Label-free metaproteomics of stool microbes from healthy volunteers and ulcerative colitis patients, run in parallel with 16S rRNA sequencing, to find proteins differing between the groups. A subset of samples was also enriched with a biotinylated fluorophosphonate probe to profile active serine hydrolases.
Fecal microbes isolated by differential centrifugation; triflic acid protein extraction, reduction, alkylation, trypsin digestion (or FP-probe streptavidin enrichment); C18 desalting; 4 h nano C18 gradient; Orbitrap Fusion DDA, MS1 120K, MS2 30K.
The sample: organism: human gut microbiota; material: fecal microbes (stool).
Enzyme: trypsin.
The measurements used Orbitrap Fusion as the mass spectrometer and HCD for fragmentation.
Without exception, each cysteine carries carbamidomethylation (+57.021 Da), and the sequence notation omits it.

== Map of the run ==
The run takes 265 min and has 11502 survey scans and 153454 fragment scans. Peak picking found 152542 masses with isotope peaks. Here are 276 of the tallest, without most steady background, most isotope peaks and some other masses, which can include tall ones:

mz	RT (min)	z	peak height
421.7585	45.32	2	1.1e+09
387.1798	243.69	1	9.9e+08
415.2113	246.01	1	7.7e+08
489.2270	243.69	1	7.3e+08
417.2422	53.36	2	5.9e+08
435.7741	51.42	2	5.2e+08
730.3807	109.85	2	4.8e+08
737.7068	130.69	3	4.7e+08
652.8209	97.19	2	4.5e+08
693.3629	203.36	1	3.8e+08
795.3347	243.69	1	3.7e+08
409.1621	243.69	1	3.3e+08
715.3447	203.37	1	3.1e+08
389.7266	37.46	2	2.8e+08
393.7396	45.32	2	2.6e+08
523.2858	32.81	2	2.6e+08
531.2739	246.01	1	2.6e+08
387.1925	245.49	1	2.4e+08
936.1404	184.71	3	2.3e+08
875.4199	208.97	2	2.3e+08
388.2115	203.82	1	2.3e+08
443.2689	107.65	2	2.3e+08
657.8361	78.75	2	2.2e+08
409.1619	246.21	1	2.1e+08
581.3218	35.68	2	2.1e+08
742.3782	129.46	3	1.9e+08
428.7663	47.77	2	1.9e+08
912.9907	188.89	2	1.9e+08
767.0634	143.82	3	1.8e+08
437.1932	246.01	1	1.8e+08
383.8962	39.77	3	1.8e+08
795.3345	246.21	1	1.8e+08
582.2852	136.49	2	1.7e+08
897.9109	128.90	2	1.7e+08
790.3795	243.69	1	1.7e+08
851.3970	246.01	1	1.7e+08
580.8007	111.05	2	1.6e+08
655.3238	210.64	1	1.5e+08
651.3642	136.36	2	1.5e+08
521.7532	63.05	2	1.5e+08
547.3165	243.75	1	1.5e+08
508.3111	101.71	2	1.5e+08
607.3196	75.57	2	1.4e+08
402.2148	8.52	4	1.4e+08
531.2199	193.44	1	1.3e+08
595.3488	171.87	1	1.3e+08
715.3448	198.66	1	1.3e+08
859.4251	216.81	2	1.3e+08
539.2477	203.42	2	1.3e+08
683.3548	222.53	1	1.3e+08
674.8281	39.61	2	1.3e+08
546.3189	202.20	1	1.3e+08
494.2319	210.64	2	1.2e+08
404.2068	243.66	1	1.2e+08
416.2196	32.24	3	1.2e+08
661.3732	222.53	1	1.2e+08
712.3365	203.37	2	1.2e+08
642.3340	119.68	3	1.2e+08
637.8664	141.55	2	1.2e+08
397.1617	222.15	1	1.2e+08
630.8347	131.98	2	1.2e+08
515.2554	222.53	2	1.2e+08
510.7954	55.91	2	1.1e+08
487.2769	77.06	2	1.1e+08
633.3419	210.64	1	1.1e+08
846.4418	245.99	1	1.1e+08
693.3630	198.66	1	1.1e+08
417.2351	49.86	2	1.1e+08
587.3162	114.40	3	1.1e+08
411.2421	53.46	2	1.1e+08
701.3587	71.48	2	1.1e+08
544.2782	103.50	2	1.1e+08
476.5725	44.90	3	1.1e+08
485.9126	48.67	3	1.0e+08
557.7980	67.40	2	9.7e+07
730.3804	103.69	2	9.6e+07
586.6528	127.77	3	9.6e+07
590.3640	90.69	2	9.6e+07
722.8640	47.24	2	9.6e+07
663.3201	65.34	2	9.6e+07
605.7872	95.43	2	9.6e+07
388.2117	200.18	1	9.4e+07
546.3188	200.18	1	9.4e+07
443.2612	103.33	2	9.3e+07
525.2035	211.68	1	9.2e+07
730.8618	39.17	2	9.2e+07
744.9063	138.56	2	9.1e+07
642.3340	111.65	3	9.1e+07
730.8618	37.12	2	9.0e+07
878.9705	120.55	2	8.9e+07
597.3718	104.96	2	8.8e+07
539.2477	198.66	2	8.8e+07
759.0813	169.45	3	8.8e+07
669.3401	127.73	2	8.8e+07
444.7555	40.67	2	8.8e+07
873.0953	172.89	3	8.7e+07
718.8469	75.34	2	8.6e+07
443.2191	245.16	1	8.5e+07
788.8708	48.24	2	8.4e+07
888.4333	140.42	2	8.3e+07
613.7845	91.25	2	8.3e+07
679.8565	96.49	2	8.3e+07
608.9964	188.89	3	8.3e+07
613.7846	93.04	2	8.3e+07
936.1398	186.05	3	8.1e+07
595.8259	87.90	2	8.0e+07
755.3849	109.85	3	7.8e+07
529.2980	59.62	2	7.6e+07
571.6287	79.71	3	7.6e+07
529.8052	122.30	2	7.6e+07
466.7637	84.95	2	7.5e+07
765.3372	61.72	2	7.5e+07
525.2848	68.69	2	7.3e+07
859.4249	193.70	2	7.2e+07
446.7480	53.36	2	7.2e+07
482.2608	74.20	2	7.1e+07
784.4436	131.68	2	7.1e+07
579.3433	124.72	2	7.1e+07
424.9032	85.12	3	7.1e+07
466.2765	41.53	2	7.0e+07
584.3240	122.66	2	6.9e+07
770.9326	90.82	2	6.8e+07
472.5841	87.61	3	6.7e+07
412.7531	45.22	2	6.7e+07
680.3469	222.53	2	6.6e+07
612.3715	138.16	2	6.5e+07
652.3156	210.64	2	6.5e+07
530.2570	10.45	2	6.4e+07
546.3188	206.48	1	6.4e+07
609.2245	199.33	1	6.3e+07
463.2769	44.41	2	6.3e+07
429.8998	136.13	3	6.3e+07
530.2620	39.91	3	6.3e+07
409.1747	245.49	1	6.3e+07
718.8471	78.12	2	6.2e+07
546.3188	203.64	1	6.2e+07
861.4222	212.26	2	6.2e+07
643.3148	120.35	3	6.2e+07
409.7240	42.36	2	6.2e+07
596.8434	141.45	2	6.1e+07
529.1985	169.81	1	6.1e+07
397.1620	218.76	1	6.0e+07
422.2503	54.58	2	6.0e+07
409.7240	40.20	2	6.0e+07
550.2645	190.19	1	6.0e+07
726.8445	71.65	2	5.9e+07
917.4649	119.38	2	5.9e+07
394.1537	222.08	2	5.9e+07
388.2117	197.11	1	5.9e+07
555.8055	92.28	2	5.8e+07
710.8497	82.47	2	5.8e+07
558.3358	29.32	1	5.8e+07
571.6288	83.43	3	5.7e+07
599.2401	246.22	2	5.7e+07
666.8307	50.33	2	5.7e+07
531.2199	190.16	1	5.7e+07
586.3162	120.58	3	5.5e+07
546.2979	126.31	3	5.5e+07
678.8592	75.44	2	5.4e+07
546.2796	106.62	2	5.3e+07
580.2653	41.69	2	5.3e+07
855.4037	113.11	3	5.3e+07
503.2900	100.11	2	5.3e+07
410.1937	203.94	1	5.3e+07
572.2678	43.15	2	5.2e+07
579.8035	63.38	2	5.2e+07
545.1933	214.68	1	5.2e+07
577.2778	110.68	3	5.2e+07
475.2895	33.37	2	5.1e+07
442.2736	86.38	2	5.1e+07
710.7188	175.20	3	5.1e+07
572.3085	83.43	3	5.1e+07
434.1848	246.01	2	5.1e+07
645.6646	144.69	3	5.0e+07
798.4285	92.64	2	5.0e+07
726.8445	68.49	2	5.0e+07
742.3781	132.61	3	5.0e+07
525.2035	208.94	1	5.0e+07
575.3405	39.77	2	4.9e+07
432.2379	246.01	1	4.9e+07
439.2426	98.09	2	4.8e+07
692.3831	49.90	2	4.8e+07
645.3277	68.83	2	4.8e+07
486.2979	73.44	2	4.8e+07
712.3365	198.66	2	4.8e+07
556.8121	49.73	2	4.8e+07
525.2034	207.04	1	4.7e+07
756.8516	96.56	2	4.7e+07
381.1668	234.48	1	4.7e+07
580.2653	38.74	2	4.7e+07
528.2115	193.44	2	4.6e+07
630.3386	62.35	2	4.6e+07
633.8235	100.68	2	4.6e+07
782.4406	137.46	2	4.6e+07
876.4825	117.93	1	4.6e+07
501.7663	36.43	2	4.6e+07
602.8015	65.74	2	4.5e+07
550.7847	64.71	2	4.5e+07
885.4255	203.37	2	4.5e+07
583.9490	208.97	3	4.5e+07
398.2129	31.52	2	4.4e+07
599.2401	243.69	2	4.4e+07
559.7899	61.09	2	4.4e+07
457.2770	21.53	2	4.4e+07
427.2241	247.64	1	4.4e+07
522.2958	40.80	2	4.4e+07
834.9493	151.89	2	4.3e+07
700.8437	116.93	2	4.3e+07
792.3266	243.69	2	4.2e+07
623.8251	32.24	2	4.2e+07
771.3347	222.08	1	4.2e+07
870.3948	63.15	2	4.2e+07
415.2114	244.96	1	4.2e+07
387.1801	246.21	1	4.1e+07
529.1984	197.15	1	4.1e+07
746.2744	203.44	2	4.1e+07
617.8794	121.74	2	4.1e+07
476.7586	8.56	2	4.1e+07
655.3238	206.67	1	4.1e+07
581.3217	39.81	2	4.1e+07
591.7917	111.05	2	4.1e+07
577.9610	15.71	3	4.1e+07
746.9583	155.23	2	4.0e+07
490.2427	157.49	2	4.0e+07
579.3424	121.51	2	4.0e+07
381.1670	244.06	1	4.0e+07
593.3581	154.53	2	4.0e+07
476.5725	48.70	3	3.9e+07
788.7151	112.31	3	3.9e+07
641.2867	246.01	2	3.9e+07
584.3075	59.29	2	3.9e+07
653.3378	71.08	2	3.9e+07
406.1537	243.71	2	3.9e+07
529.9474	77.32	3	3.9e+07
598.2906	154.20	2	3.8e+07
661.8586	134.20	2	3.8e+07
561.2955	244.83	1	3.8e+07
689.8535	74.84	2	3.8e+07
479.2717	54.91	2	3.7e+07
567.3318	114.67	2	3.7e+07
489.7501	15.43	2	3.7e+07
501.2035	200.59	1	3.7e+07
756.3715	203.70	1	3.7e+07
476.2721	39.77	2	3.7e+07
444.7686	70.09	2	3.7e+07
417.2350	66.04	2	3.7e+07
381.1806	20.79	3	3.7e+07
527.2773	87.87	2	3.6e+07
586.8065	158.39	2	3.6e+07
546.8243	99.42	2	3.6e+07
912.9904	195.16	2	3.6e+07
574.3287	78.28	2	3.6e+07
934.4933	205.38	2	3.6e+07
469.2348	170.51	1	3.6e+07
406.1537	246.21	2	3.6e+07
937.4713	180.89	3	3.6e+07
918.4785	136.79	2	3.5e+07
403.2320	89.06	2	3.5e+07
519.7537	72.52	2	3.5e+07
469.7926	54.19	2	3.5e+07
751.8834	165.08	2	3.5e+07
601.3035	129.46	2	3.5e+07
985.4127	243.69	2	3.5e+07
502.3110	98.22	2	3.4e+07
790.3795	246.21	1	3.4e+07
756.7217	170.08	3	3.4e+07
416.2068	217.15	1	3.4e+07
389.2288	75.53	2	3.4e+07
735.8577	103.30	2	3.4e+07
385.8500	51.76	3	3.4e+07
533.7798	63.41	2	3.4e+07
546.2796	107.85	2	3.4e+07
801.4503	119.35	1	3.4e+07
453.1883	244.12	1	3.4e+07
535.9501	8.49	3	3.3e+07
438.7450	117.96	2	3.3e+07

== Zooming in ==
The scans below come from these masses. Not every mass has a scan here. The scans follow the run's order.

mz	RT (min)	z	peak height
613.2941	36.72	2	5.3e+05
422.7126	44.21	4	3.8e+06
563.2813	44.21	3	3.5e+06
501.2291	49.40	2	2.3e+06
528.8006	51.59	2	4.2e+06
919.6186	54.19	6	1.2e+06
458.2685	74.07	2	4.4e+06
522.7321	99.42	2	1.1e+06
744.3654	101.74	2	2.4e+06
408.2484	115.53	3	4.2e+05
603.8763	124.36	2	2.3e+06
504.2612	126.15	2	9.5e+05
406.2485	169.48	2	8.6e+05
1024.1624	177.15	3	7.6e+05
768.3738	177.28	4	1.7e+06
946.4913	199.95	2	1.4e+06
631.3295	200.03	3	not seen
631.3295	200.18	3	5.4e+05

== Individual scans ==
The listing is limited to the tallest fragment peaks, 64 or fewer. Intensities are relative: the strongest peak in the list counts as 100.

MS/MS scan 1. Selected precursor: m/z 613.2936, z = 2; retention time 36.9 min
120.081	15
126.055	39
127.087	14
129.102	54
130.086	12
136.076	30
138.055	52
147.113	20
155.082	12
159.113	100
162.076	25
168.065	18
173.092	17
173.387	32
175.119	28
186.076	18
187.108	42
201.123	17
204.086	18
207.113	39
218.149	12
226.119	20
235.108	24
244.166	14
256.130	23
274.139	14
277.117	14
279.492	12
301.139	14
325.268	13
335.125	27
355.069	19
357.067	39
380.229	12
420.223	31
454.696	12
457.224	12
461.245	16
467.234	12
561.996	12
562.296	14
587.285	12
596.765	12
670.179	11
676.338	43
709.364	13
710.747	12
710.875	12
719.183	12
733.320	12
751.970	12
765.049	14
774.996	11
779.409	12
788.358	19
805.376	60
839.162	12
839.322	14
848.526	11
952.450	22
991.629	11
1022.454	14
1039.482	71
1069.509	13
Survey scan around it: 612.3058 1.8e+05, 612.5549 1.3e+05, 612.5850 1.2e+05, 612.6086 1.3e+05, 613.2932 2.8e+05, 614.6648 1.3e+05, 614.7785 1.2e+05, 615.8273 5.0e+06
Fragment matches: 175.119 (y1); 461.245 (y4); 562.296 (y5); 676.338 (y6); 805.376 (y7); 952.450 (y8); 1039.482 (y9); 187.108 (b2); 274.139 (b3); 788.358 (y7-NH3); 1022.454 (y9-NH3); 256.130 (b3-H2O); 159.113 (a2); 120.081 (imm(F))
Ranking: {"SVSFENTATNR": "99%"}

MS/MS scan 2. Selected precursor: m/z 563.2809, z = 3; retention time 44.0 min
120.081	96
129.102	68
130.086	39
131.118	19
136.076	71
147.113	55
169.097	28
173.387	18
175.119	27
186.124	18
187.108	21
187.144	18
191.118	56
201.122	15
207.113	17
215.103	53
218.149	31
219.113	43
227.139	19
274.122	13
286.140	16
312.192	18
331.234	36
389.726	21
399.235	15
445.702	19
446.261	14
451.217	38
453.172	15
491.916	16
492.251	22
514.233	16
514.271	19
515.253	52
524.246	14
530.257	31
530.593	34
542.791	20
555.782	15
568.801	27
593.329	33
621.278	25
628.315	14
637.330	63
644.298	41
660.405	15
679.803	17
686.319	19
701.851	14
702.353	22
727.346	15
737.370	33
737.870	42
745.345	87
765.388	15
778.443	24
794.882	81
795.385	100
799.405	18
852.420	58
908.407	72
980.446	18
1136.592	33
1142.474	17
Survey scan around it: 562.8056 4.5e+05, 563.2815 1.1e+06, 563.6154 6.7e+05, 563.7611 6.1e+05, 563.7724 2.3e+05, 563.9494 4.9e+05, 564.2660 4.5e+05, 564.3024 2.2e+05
Fragment matches: 147.113 (y1); 218.149 (y2); 331.234 (y3); 446.261 (y4); 593.329 (y5); 778.443 (y7); 389.726 (y7(2+)); 1136.592 (y11); 568.801 (y11(2+)); 637.330 (y12(2+)); 701.851 (y13(2+)); 737.370 (y14(2+)); 491.916 (y14(3+)); 794.882 (y15(2+)); 530.257 (y15(3+)); 215.103 (b2); 286.140 (b3); 129.102 (y1-H2O); 130.086 (y1-NH3); 201.122 (y2-NH3); 187.108 (a2); 453.172 (internal-DAEH); 120.081 (imm(F)); 492.251 (y14(3+) isotope); 530.593 (y15(3+) isotope); 702.353 (y13(2+) isotope); 737.870 (y14(2+) isotope); 795.385 (y15(2+) isotope)
Ranking: {"VDAEHGATEGKFDLAK": "99%"}

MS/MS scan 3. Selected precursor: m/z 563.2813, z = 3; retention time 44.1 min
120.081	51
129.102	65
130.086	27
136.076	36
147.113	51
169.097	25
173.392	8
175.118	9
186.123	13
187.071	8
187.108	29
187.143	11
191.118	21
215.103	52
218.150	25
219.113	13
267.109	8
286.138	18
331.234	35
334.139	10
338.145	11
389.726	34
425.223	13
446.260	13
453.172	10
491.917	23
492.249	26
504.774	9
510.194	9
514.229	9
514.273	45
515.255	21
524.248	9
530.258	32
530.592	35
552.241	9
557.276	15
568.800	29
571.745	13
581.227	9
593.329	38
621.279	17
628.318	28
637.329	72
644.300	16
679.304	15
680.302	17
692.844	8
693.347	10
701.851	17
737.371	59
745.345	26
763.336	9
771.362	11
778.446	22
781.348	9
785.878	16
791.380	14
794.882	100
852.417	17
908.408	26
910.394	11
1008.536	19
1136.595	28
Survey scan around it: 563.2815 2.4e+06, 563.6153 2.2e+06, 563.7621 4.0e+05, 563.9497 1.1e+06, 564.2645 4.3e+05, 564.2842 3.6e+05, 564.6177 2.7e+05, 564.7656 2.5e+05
Same precursor as scan 2 and at about the same time. The peaks in common include scan 2's y11, y11(2+), y12(2+), y13(2+), y14(2+), y14(3+), y15(2+) and y15(3+).
Fragment matches: 147.113 (y1); 218.150 (y2); 331.234 (y3); 446.260 (y4); 593.329 (y5); 778.446 (y7); 389.726 (y7(2+)); 1008.536 (y9); 504.774 (y9(2+)); 1136.595 (y11); 568.800 (y11(2+)); 637.329 (y12(2+)); 701.851 (y13(2+)); 737.371 (y14(2+)); 491.917 (y14(3+)); 794.882 (y15(2+)); 530.258 (y15(3+)); 215.103 (b2); 286.138 (b3); 552.241 (b5); 680.302 (b7); 781.348 (b8); 910.394 (b9); 679.304 (b13(2+)); 771.362 (b15(2+)); 129.102 (y1-H2O); 130.086 (y1-NH3); 692.844 (y13-H2O(2+)); 785.878 (y15-H2O(2+)); 763.336 (b8-H2O); 187.108 (a2); 524.248 (a5); 557.276 (precursor-H2O(3+)); 186.123 (internal-GK); 187.071 (internal-DA); 267.109 (internal-EH); 338.145 (internal-AEH); 453.172 (internal-DAEH); 120.081 (imm(F)); 492.249 (y14(3+) isotope); 530.592 (y15(3+) isotope); 693.347 (y13-H2O(2+) isotope)
Ranking: {"VDAEHGATEGKFDLAK": "99%"}

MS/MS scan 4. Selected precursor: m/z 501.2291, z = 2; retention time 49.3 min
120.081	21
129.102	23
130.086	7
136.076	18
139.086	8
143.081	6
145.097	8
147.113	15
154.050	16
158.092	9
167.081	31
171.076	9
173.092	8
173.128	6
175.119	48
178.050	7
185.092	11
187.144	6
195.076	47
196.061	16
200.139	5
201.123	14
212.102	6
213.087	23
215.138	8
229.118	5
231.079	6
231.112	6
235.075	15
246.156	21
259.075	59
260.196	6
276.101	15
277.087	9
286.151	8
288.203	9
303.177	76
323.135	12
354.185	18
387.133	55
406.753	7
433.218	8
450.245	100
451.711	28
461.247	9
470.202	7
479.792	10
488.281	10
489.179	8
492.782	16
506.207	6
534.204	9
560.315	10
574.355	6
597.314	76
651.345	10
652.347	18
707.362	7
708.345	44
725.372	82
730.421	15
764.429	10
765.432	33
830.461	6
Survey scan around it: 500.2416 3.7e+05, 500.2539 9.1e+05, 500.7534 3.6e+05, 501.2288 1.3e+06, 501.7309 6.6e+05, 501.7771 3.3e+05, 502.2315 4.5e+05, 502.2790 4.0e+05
Fragment matches: 175.119 (y1); 246.156 (y2); 303.177 (y3); 450.245 (y4); 597.314 (y5); 725.372 (y6); 277.087 (b2); 158.092 (y1-NH3); 286.151 (y3-NH3); 433.218 (y4-NH3); 708.345 (y6-NH3); 213.087 (b2-CH4SO); 259.075 (b2-H2O); 387.133 (b3-H2O); 534.204 (b4-H2O); 276.101 (internal-M(ox)Q); 120.081 (imm(F))
Ranking: {"EM(ox)QFFGAR": "99%"}

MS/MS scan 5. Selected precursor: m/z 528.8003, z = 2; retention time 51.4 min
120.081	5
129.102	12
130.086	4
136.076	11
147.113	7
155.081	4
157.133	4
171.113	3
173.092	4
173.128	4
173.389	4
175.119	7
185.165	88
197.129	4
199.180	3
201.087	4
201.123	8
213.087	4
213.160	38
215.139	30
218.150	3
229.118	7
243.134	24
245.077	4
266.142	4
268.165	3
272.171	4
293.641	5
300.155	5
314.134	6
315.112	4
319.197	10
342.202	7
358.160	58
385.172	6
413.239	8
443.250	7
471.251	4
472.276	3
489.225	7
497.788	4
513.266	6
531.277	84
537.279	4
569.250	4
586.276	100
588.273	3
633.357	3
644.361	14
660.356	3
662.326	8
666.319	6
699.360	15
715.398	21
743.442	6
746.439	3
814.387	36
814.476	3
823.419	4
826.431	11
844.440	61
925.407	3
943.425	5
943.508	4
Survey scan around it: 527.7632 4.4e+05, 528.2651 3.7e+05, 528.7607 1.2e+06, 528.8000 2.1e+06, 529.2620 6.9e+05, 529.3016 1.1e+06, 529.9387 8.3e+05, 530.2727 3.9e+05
Fragment matches: 147.113 (y1); 218.150 (y2); 319.197 (y3); 531.277 (y5); 266.142 (y5(2+)); 644.361 (y6); 715.398 (y7); 844.440 (y8); 943.508 (y9); 213.160 (b2); 342.202 (b3); 413.239 (b4); 129.102 (y1-H2O); 130.086 (y1-NH3); 201.123 (y2-NH3); 513.266 (y5-H2O); 826.431 (y8-H2O); 185.165 (a2); 155.081 (internal-TA-H2O); 173.092 (internal-TA); 201.087 (internal-EA); 213.087 (internal-PD); 229.118 (internal-VE); 300.155 (internal-VEA); 314.134 (internal-PDT); 385.172 (internal-PDTA)
Ranking: {"LVEAIPDTAK": "99%"}

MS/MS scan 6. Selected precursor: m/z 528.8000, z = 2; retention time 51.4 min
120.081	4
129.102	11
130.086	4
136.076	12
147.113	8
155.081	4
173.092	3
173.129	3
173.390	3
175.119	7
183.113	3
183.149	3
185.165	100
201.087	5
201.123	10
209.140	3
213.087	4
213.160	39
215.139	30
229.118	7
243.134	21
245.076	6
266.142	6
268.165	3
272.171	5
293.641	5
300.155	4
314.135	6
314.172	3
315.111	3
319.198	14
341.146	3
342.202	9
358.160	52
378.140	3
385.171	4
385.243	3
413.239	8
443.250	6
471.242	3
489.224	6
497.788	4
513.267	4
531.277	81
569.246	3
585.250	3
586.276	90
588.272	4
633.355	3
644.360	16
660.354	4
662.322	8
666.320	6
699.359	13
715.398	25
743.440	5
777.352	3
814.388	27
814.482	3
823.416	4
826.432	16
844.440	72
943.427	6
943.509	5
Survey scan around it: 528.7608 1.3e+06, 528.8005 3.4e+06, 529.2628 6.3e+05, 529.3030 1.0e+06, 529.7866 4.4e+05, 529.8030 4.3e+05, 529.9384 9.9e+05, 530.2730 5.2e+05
The same precursor as scan 5 and at about the same time. Shared peaks include that scan's y1, y3, y5, y5(2+), y6, y7, y8 and y9.
Fragment matches: 147.113 (y1); 319.198 (y3); 531.277 (y5); 266.142 (y5(2+)); 644.360 (y6); 715.398 (y7); 844.440 (y8); 943.509 (y9); 213.160 (b2); 342.202 (b3); 413.239 (b4); 129.102 (y1-H2O); 130.086 (y1-NH3); 201.123 (y2-NH3); 513.267 (y5-H2O); 314.172 (y6-NH3(2+)); 826.432 (y8-H2O); 185.165 (a2); 385.243 (a4); 155.081 (internal-TA-H2O); 173.092 (internal-TA); 201.087 (internal-EA); 213.087 (internal-PD); 229.118 (internal-VE); 300.155 (internal-VEA); 314.135 (internal-PDT); 385.171 (internal-PDTA)
Ranking: {"LVEAIPDTAK": "99%"}

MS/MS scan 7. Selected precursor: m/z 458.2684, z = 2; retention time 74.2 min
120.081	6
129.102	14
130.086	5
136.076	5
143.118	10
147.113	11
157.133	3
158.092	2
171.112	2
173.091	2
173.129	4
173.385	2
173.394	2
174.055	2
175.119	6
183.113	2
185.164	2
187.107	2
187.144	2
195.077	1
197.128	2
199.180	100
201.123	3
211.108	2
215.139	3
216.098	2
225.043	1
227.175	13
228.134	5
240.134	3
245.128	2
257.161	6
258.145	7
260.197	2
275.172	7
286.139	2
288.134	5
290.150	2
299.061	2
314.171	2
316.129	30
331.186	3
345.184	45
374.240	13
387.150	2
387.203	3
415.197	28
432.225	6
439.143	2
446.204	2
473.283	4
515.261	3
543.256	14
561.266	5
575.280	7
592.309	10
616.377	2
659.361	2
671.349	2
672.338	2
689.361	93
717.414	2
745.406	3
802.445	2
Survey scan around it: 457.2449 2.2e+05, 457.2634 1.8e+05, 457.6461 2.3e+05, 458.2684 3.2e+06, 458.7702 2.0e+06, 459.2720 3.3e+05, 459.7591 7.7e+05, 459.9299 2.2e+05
Fragment matches: 147.113 (y1); 275.172 (y2); 374.240 (y3); 592.309 (y4); 689.361 (y5); 345.184 (y5(2+)); 802.445 (y6); 227.175 (b2); 129.102 (y1-H2O); 130.086 (y1-NH3); 257.161 (y2-H2O); 258.145 (y2-NH3); 575.280 (y4-NH3); 672.338 (y5-NH3); 199.180 (a2); 228.134 (internal-VQ); 288.134 (internal-PW(diox)-CO); 316.129 (internal-PW(diox)); 415.197 (internal-PW(diox)V); 446.204 (internal-W(diox)VQ); 543.256 (internal-PW(diox)VQ)
Ranking: {"LIPW(diox)VQK": "90%"}

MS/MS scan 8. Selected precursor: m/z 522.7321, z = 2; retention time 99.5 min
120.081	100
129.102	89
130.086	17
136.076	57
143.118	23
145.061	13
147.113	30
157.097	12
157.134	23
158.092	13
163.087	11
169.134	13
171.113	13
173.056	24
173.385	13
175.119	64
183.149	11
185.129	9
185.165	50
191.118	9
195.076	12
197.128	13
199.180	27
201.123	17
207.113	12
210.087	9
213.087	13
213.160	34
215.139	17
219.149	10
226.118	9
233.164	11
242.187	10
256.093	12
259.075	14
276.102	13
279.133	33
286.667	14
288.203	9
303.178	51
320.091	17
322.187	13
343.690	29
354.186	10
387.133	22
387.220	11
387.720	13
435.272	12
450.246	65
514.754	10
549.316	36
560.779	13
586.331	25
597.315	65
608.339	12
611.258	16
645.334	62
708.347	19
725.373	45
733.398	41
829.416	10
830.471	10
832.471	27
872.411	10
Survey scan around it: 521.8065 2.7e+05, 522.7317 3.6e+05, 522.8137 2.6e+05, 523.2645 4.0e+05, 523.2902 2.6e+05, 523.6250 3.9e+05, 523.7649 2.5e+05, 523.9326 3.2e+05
Against scan 4, this peptide measures about 43.01 Da heavier. The peaks in common include scan 4's y1, y3, y4, y5 and y6. Shifted by that mass: that scan's b2 to 320.091.
Fragment matches: 175.119 (y1); 303.178 (y3); 450.246 (y4); 597.315 (y5); 725.373 (y6); 872.411 (y7); 173.056 (b1); 320.091 (b2); 158.092 (y1-NH3); 708.347 (y6-NH3); 256.093 (b2-CH4SO); 145.061 (a1); 120.081 (imm(F))
Ranking: {"(carb)-EM(ox)QFFGAR": "90%"}

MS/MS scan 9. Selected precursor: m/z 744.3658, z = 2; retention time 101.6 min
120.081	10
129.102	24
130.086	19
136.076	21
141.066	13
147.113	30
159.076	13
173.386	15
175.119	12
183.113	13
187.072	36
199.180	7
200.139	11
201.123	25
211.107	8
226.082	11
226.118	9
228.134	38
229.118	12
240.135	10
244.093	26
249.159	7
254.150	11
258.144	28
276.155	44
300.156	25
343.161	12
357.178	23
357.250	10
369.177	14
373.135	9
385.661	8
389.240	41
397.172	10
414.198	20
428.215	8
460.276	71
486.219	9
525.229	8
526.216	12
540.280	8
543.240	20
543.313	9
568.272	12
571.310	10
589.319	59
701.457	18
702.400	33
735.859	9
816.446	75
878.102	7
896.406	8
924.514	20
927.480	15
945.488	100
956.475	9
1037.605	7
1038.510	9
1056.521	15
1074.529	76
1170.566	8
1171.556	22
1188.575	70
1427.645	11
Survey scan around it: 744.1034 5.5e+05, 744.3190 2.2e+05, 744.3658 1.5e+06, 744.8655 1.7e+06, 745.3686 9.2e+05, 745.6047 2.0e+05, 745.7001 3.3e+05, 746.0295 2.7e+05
Fragment matches: 147.113 (y1); 276.155 (y2); 389.240 (y3); 460.276 (y4); 589.319 (y5); 702.400 (y6); 816.446 (y7); 945.488 (y8); 1074.529 (y9); 1188.575 (y10); 187.072 (b2); 300.156 (b3); 414.198 (b4); 543.240 (b5); 129.102 (y1-H2O); 130.086 (y1-NH3); 258.144 (y2-H2O); 571.310 (y5-H2O); 927.480 (y8-H2O); 1056.521 (y9-H2O); 1170.566 (y10-H2O); 1171.556 (y10-NH3); 397.172 (b4-NH3); 525.229 (b5-H2O); 526.216 (b5-NH3); 159.076 (a2); 200.139 (internal-LN-CO); 201.123 (internal-DL-CO); 226.082 (internal-NE-H2O); 228.134 (internal-LN); 229.118 (internal-DL); 244.093 (internal-NE); 343.161 (internal-DLN); 357.178 (internal-LNE); 373.135 (internal-NEE); 428.215 (internal-NLEA); 486.219 (internal-LNEE)
Ranking: {"ADLNEENLEALEK": "99%"}

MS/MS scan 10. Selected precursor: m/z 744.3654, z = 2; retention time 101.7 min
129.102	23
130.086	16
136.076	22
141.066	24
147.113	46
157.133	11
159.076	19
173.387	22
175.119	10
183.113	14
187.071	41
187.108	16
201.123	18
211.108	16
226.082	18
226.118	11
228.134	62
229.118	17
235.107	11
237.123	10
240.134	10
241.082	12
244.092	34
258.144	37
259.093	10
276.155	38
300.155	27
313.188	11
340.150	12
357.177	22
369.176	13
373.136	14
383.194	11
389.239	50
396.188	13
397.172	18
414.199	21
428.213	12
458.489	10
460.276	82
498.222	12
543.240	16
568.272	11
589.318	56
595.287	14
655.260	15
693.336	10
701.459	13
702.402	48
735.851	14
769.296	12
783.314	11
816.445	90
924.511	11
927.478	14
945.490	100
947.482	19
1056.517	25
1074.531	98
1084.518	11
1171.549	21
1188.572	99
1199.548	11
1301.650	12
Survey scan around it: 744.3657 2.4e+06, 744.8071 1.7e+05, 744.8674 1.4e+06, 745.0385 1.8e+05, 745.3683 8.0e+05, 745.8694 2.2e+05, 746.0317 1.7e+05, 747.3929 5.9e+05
The same precursor as scan 9 and at about the same time. Recurring here: that scan's y3, y4, y5, y6, y7, y8, y9 and y10.
Fragment matches: 147.113 (y1); 276.155 (y2); 389.239 (y3); 460.276 (y4); 589.318 (y5); 702.402 (y6); 816.445 (y7); 945.490 (y8); 1074.531 (y9); 1188.572 (y10); 1301.650 (y11); 187.071 (b2); 300.155 (b3); 414.199 (b4); 543.240 (b5); 129.102 (y1-H2O); 130.086 (y1-NH3); 258.144 (y2-H2O); 927.478 (y8-H2O); 1056.517 (y9-H2O); 1171.549 (y10-NH3); 396.188 (b4-H2O); 397.172 (b4-NH3); 655.260 (b6-NH3); 769.296 (b7-NH3); 159.076 (a2); 735.851 (precursor-NH3(2+)); 201.123 (internal-DL-CO); 226.082 (internal-NE-H2O); 228.134 (internal-LN); 229.118 (internal-DL); 241.082 (internal-EE-H2O); 244.092 (internal-NE); 259.093 (internal-EE); 357.177 (internal-LNE); 373.136 (internal-NEE); 428.213 (internal-NLEA)
Ranking: {"ADLNEENLEALEK": "99%"}

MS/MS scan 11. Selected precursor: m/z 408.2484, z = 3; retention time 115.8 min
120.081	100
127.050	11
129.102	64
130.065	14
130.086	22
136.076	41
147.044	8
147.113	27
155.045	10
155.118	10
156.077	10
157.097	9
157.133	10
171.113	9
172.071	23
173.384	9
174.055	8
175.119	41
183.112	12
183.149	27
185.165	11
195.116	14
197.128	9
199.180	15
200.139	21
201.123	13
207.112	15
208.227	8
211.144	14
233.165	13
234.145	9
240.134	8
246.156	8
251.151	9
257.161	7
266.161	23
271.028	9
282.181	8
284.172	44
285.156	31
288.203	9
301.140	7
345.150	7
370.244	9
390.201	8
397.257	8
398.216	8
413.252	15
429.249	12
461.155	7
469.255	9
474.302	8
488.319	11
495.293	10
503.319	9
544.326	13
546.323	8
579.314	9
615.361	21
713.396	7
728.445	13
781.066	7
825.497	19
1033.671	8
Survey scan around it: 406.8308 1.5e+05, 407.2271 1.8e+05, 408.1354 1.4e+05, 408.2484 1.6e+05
Fragment matches: 147.113 (y1); 284.172 (y2); 397.257 (y3); 544.326 (y4); 615.361 (y5); 728.445 (y6); 825.497 (y7); 413.252 (y7(2+)); 171.113 (b2); 285.156 (b3); 495.293 (b5); 129.102 (y1-H2O); 130.086 (y1-NH3); 266.161 (y2-H2O); 257.161 (a3); 282.181 (internal-PLA); 398.216 (internal-FIH); 429.249 (internal-PLAF); 469.255 (internal-AFIH); 120.081 (imm(F))
Ranking: {"LGNLPLAFIHK": "99%"}

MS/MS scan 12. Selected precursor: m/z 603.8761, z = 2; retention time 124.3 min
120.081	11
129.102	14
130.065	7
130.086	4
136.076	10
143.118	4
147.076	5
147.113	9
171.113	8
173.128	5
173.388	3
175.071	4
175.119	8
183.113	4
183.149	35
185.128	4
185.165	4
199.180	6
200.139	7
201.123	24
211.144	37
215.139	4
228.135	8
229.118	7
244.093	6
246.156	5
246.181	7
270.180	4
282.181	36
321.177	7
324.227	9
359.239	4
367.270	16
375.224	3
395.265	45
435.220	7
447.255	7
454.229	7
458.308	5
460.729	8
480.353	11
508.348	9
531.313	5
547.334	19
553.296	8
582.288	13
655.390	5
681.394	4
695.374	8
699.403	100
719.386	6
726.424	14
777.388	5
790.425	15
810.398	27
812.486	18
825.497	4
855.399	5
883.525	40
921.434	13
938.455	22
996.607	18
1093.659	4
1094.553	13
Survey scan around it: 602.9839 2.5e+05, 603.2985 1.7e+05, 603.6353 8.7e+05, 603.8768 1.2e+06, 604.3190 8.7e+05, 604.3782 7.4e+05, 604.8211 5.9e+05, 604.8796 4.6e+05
Fragment matches: 147.113 (y1); 246.181 (y2); 375.224 (y3); 531.313 (y5); 699.403 (y7); 812.486 (y8); 883.525 (y9); 996.607 (y10); 1093.659 (y11); 547.334 (y11(2+)); 211.144 (b2); 324.227 (b3); 395.265 (b4); 508.348 (b5); 129.102 (y1-H2O); 130.086 (y1-NH3); 681.394 (y7-H2O); 183.149 (a2); 367.270 (a4); 480.353 (a5); 185.128 (internal-IA); 201.123 (internal-VE-CO); 228.135 (internal-AGV); 229.118 (internal-VE); 282.181 (internal-PIA); 454.229 (internal-PAGVE); 553.296 (internal-PAGVEV)
Ranking: {"LPIAIPAGVEVK": "99%"}
Another precursor seems to contribute: LGVQDLFNSSK (2+, m/z 604.32): 171.113 (b2); 270.180 (b3); 321.177 (y3); 435.220 (y4); 582.288 (y5); 695.374 (y6); 810.398 (y7); 938.455 (y8); 1094.553 (y10)

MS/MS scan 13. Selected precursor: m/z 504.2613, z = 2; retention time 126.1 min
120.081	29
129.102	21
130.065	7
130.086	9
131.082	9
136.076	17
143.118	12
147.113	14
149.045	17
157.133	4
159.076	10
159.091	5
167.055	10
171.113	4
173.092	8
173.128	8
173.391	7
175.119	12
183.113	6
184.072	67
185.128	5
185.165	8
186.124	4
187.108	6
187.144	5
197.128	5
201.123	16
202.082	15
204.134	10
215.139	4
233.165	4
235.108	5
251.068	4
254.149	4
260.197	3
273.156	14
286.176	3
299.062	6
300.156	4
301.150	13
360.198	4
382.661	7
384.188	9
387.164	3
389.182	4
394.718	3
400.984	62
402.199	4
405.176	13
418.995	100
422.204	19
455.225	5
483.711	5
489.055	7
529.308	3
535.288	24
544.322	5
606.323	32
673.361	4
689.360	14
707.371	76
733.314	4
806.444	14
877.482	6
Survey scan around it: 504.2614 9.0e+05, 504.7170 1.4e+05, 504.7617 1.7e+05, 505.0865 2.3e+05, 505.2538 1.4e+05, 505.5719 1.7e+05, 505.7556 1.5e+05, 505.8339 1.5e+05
Fragment matches: 147.113 (y1); 606.323 (y4); 707.371 (y5); 806.444 (y6); 202.082 (b2); 301.150 (b3); 402.199 (b4); 129.102 (y1-H2O); 130.086 (y1-NH3); 689.360 (y5-H2O); 394.718 (y6-H2O(2+)); 184.072 (b2-H2O); 384.188 (b4-H2O); 273.156 (a3); 159.091 (imm(W))
Ranking: {"NSVTLQW(diox)K": "85%"}

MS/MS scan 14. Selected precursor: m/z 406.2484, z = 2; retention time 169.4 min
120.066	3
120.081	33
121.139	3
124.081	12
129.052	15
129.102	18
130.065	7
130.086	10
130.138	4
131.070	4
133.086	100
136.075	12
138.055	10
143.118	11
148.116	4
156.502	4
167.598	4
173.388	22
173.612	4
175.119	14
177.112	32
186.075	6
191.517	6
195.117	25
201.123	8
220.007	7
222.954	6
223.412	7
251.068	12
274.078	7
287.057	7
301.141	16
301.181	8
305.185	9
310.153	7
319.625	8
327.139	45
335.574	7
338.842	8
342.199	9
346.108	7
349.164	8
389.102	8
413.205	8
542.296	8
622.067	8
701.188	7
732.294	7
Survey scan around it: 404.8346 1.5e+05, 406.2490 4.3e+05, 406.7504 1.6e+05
Fragment matches: no ion series assigned
Ranking: unidentified

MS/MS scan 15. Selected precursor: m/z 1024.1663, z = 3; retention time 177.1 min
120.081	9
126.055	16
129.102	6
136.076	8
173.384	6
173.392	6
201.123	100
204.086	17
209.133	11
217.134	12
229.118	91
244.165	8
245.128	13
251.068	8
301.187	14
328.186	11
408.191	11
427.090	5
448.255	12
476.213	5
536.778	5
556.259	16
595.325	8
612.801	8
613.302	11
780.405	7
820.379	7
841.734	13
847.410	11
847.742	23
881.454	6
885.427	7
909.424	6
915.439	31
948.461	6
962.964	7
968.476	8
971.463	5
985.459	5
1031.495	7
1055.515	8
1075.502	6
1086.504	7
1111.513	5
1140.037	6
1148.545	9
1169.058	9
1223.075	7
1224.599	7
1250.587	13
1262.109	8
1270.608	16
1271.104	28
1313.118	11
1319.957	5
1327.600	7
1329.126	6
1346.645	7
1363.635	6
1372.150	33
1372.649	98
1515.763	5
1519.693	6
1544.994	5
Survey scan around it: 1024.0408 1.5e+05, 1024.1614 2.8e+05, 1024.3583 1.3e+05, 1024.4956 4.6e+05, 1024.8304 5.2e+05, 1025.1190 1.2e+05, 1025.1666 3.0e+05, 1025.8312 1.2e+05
Fragment matches: 244.165 (y2); 301.187 (y3); 448.255 (y4); 595.325 (y5); 780.405 (y7); 881.454 (y8); 968.476 (y9); 1055.515 (y10); 1372.649 (y11); 1519.693 (y12); 885.427 (y14(2+)); 1372.150 (y22(2+)); 229.118 (b2); 328.186 (b3); 129.102 (y1-H2O); 1363.635 (y22-NH3(2+)); 1086.504 (b17-H2O(2+)); 201.123 (a2); 217.134 (internal-PF-CO); 245.128 (internal-PF); 408.191 (internal-PFY); 820.379 (internal-PFYFQH); 120.081 (imm(F)); 136.076 (imm(Y))
Ranking: {"DIVPFYFQHGPHIFN(hexnac)SSTGQFFGPK": "85%"}

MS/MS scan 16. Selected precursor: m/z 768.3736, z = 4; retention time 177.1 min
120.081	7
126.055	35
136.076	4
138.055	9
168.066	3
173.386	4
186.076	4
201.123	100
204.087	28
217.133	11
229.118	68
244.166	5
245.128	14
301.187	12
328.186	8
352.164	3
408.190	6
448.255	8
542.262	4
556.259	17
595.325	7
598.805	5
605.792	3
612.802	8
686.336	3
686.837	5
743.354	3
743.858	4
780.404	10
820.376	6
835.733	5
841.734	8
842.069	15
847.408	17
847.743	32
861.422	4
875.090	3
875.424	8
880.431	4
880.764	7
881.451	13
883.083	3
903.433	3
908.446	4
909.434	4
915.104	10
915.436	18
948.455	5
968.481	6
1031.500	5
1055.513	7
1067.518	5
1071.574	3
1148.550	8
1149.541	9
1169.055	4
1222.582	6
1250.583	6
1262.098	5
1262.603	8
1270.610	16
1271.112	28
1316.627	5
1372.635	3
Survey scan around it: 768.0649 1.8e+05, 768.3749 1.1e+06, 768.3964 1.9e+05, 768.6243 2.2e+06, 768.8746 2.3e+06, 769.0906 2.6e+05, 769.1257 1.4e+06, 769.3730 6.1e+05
The same neutral mass and time as scan 15, whose y3, y4, y5, y7, y8, y9, y10 and y11 recur. So this is probably the same peptide, although on its own this scan gives no match.
Fragment matches: no ion series assigned
Ranking: no peptide assigned

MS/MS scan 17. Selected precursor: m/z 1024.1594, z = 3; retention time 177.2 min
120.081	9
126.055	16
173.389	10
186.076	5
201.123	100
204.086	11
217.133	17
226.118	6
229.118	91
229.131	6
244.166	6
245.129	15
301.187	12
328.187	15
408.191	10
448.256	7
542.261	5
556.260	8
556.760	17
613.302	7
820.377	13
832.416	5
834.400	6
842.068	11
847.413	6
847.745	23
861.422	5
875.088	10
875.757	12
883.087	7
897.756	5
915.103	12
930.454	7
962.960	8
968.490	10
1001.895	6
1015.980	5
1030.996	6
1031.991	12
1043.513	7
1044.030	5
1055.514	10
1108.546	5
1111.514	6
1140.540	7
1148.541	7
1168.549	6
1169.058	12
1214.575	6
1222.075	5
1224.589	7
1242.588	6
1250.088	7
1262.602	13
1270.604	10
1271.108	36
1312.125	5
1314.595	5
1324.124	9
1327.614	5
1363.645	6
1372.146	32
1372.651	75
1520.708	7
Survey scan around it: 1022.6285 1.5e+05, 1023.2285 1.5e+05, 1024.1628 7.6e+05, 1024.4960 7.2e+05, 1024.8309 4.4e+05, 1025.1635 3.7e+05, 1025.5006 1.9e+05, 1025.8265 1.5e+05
Fragment matches: 244.166 (y2); 301.187 (y3); 448.256 (y4); 968.490 (y9); 1055.514 (y10); 1372.651 (y11); 1030.996 (y17(2+)); 1168.549 (y19(2+)); 1250.088 (y20(2+)); 1372.146 (y22(2+)); 915.103 (y22(3+)); 229.118 (b2); 328.187 (b3); 1312.125 (b21(2+)); 1363.645 (y22-NH3(2+)); 201.123 (a2); 217.133 (internal-PF-CO); 245.129 (internal-PF); 408.191 (internal-PFY); 820.377 (internal-PFYFQH); 120.081 (imm(F)); 1169.058 (y19(2+) isotope)
Ranking: {"DIVPFYFQHGPHIFN(hexnac)SSTGQFFGPK": "35%"}

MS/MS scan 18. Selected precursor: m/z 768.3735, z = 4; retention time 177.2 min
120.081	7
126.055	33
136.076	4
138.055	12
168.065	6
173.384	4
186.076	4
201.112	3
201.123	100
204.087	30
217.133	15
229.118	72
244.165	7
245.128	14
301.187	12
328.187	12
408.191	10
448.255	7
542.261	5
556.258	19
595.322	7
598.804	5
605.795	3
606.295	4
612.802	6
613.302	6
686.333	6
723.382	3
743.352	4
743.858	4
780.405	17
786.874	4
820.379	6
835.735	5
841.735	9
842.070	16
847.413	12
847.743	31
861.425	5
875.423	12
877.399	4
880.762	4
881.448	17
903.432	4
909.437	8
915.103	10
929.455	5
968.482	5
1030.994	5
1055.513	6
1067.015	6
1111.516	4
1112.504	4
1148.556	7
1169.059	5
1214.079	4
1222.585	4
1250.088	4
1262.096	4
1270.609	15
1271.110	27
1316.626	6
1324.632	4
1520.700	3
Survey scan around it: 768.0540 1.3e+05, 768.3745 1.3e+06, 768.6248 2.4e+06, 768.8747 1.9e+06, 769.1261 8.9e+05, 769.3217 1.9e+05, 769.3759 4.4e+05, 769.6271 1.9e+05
The same neutral mass and time as scan 15, whose y2, y3, y4, y5, y7, y8, y9 and y10 recur. So it is probably the same peptide, though this scan can't settle it alone.
Fragment matches: no ion series assigned
Ranking: unassigned

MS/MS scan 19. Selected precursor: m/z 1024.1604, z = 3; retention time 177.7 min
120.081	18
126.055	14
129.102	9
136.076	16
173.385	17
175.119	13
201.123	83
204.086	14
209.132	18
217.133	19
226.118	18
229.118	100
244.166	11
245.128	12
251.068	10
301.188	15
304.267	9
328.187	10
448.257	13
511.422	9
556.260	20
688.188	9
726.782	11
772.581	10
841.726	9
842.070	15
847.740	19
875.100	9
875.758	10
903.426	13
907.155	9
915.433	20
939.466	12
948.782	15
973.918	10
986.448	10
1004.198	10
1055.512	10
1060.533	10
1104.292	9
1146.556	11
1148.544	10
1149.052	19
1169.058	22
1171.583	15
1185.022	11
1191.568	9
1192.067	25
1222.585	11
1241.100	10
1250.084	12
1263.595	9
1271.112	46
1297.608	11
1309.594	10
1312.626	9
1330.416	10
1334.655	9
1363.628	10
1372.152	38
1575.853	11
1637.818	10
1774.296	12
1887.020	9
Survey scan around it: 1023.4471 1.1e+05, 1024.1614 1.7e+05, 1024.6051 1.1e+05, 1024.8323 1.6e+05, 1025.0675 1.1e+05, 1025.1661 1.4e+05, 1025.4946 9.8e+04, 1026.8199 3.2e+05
Fragment matches: 244.166 (y2); 301.188 (y3); 448.257 (y4); 1055.512 (y10); 1250.084 (y20(2+)); 1372.152 (y22(2+)); 229.118 (b2); 328.187 (b3); 129.102 (y1-H2O); 1363.628 (y22-NH3(2+)); 201.123 (a2); 120.081 (imm(F)); 136.076 (imm(Y))
Ranking: {"DIVPFYFQHGPHIFN(hexnac)SSTGQFFGPK": "30%"}

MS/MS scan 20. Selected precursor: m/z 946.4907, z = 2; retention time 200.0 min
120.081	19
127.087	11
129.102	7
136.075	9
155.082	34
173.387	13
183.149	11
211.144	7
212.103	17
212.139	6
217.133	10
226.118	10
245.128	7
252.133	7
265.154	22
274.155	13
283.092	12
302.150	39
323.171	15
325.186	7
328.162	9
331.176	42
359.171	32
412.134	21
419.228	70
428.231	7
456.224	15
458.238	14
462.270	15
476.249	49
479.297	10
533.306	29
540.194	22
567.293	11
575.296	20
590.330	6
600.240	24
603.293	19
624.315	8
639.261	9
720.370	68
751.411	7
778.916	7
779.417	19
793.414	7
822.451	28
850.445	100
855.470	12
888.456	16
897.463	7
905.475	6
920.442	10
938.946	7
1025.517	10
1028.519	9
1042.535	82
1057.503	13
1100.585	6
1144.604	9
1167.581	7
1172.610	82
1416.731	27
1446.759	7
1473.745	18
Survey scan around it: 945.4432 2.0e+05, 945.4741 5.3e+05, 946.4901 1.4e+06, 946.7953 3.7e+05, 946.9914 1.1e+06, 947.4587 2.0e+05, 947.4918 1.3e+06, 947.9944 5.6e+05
Fragment matches: 265.154 (y2); 419.228 (y4); 476.249 (y5); 720.370 (y7); 1042.535 (y10); 155.082 (b2); 850.445 (b9); 1172.610 (b12); 1416.731 (b14); 1473.745 (b15); 1025.517 (y10-NH3); 127.087 (a2); 822.451 (a9); 183.149 (internal-PL-CO); 211.144 (internal-PL); 212.103 (internal-GPG); 217.133 (internal-PF-CO); 226.118 (internal-PQ); 245.128 (internal-PF); 252.133 (internal-PPG); 302.150 (internal-PFG); 323.171 (internal-PPQ); 359.171 (internal-FGPG); 456.224 (internal-PFGPG); 462.270 (internal-PPGPL); 533.306 (internal-PPGPLA); 567.293 (internal-PPQPF); 603.293 (internal-PFGPGF); 624.315 (internal-PPQPFG); 120.081 (imm(F)); 136.075 (imm(Y))
Ranking: {"GPYPPGPLAPPQPFGPGFV": "90%"}

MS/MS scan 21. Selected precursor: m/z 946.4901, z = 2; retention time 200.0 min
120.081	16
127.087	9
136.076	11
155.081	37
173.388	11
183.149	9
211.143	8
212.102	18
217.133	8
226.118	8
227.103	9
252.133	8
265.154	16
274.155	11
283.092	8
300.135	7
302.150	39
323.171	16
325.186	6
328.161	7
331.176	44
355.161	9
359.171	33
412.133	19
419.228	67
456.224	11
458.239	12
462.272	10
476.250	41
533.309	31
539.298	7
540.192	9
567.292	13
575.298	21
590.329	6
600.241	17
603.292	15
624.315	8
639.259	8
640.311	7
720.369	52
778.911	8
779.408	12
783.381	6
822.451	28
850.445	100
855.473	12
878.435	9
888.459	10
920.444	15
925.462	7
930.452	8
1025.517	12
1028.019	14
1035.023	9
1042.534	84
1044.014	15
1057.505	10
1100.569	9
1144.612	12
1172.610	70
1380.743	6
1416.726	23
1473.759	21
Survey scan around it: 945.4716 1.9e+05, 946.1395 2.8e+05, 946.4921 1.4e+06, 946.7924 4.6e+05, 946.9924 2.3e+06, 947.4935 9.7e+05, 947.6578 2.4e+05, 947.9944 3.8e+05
Same precursor as scan 20 and at about the same time. Recurring here: scan 20's b12, b14, b15, y2, y4, y5, y7 and y10.
Fragment matches: 265.154 (y2); 419.228 (y4); 476.250 (y5); 720.369 (y7); 1042.534 (y10); 155.081 (b2); 779.408 (b8); 850.445 (b9); 1172.610 (b12); 1416.726 (b14); 1473.759 (b15); 1025.517 (y10-NH3); 300.135 (b3-H2O); 127.087 (a2); 822.451 (a9); 1144.612 (a12); 183.149 (internal-PL-CO); 211.143 (internal-PL); 212.102 (internal-GPG); 226.118 (internal-PQ); 252.133 (internal-PPG); 302.150 (internal-PFG); 323.171 (internal-PPQ); 359.171 (internal-FGPG); 456.224 (internal-PFGPG); 462.272 (internal-PPGPL); 533.309 (internal-PPGPLA); 567.292 (internal-PPQPF); 603.292 (internal-PFGPGF); 624.315 (internal-PPQPFG); 120.081 (imm(F)); 136.076 (imm(Y))
Ranking: {"GPYPPGPLAPPQPFGPGFV": "90%"}

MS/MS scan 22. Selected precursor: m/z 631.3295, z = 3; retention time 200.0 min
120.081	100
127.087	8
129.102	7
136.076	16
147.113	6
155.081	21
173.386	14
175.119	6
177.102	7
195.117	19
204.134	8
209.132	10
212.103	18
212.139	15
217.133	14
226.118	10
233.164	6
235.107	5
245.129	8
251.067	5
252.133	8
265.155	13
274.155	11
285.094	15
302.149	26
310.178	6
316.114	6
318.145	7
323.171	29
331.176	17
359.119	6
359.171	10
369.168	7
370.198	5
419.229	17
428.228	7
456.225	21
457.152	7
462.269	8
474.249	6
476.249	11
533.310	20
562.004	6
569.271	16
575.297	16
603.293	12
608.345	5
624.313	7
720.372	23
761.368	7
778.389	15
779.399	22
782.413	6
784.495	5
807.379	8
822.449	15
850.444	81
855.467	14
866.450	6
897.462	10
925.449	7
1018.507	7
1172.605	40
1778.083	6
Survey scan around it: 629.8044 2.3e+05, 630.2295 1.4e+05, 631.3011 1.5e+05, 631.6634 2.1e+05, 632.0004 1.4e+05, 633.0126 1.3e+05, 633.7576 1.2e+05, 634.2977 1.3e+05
Same neutral mass as scan 20, in a different charge state and at about the same time. The peaks in common include that scan's b2, b9, b12, y2, y4, y5 and y7.
Fragment matches: 265.155 (y2); 419.229 (y4); 476.249 (y5); 720.372 (y7); 155.081 (b2); 318.145 (b3); 569.271 (b6); 850.444 (b9); 1172.605 (b12); 127.087 (a2); 822.449 (a9); 212.103 (internal-GPG); 217.133 (internal-PF-CO); 226.118 (internal-PQ); 245.129 (internal-PF); 252.133 (internal-PPG); 302.149 (internal-PFG); 323.171 (internal-PPQ); 359.171 (internal-FGPG); 456.225 (internal-PFGPG); 462.269 (internal-PPGPL); 533.310 (internal-PPGPLA); 603.293 (internal-PFGPGF); 624.313 (internal-PPQPFG); 120.081 (imm(F)); 136.076 (imm(Y))
Ranking: {"GPYPPGPLAPPQPFGPGFV": "99%"}

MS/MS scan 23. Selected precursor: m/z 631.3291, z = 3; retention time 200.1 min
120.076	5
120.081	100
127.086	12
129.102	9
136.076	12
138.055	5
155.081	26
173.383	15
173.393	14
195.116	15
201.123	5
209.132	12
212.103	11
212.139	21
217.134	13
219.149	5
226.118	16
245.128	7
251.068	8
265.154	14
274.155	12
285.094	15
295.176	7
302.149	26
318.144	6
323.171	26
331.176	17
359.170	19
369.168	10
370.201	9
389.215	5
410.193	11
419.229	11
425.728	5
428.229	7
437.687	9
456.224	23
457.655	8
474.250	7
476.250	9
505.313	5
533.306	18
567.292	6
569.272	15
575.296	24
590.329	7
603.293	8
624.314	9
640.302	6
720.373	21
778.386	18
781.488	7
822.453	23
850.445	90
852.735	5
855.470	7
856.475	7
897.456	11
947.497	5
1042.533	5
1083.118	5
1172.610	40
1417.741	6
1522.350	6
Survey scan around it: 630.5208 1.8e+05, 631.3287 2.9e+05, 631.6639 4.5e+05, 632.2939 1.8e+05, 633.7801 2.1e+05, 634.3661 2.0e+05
Same neutral mass as scan 21, in a different charge state and at about the same time. Recurring here: that scan's b2, b9, b12, y2, y4, y5, y7 and y10.
Fragment matches: 265.154 (y2); 419.229 (y4); 476.250 (y5); 720.373 (y7); 1042.533 (y10); 155.081 (b2); 318.144 (b3); 569.272 (b6); 850.445 (b9); 947.497 (b10); 1172.610 (b12); 127.086 (a2); 822.453 (a9); 212.103 (internal-GPG); 302.149 (internal-PFG); 323.171 (internal-PPQ); 359.170 (internal-FGPG); 456.224 (internal-PFGPG); 533.306 (internal-PPGPLA); 567.292 (internal-PPQPF); 603.293 (internal-PFGPGF); 624.314 (internal-PPQPFG); 120.081 (imm(F)); 136.076 (imm(Y))
Ranking: {"GPYPPGPLAPPQPFGPGFV": "99%"}

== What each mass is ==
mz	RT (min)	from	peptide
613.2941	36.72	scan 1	SVSFENTATNR
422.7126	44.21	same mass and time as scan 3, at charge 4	VDAEHGATEGKFDLAK
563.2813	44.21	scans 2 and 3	VDAEHGATEGKFDLAK
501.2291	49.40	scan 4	EM(ox)QFFGAR
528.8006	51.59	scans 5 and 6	LVEAIPDTAK
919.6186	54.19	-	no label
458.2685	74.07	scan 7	LIPW(diox)VQK
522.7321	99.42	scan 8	(carb)-EM(ox)QFFGAR
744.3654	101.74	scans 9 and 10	ADLNEENLEALEK
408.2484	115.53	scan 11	LGNLPLAFIHK
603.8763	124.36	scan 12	LPIAIPAGVEVK
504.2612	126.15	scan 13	NSVTLQW(diox)K
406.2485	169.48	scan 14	no label
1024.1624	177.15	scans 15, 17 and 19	DIVPFYFQHGPHIFN(hexnac)SSTGQFFGPK
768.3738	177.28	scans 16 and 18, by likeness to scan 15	DIVPFYFQHGPHIFN(hexnac)SSTGQFFGPK
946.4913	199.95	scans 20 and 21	GPYPPGPLAPPQPFGPGFV
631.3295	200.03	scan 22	GPYPPGPLAPPQPFGPGFV
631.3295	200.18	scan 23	GPYPPGPLAPPQPFGPGFV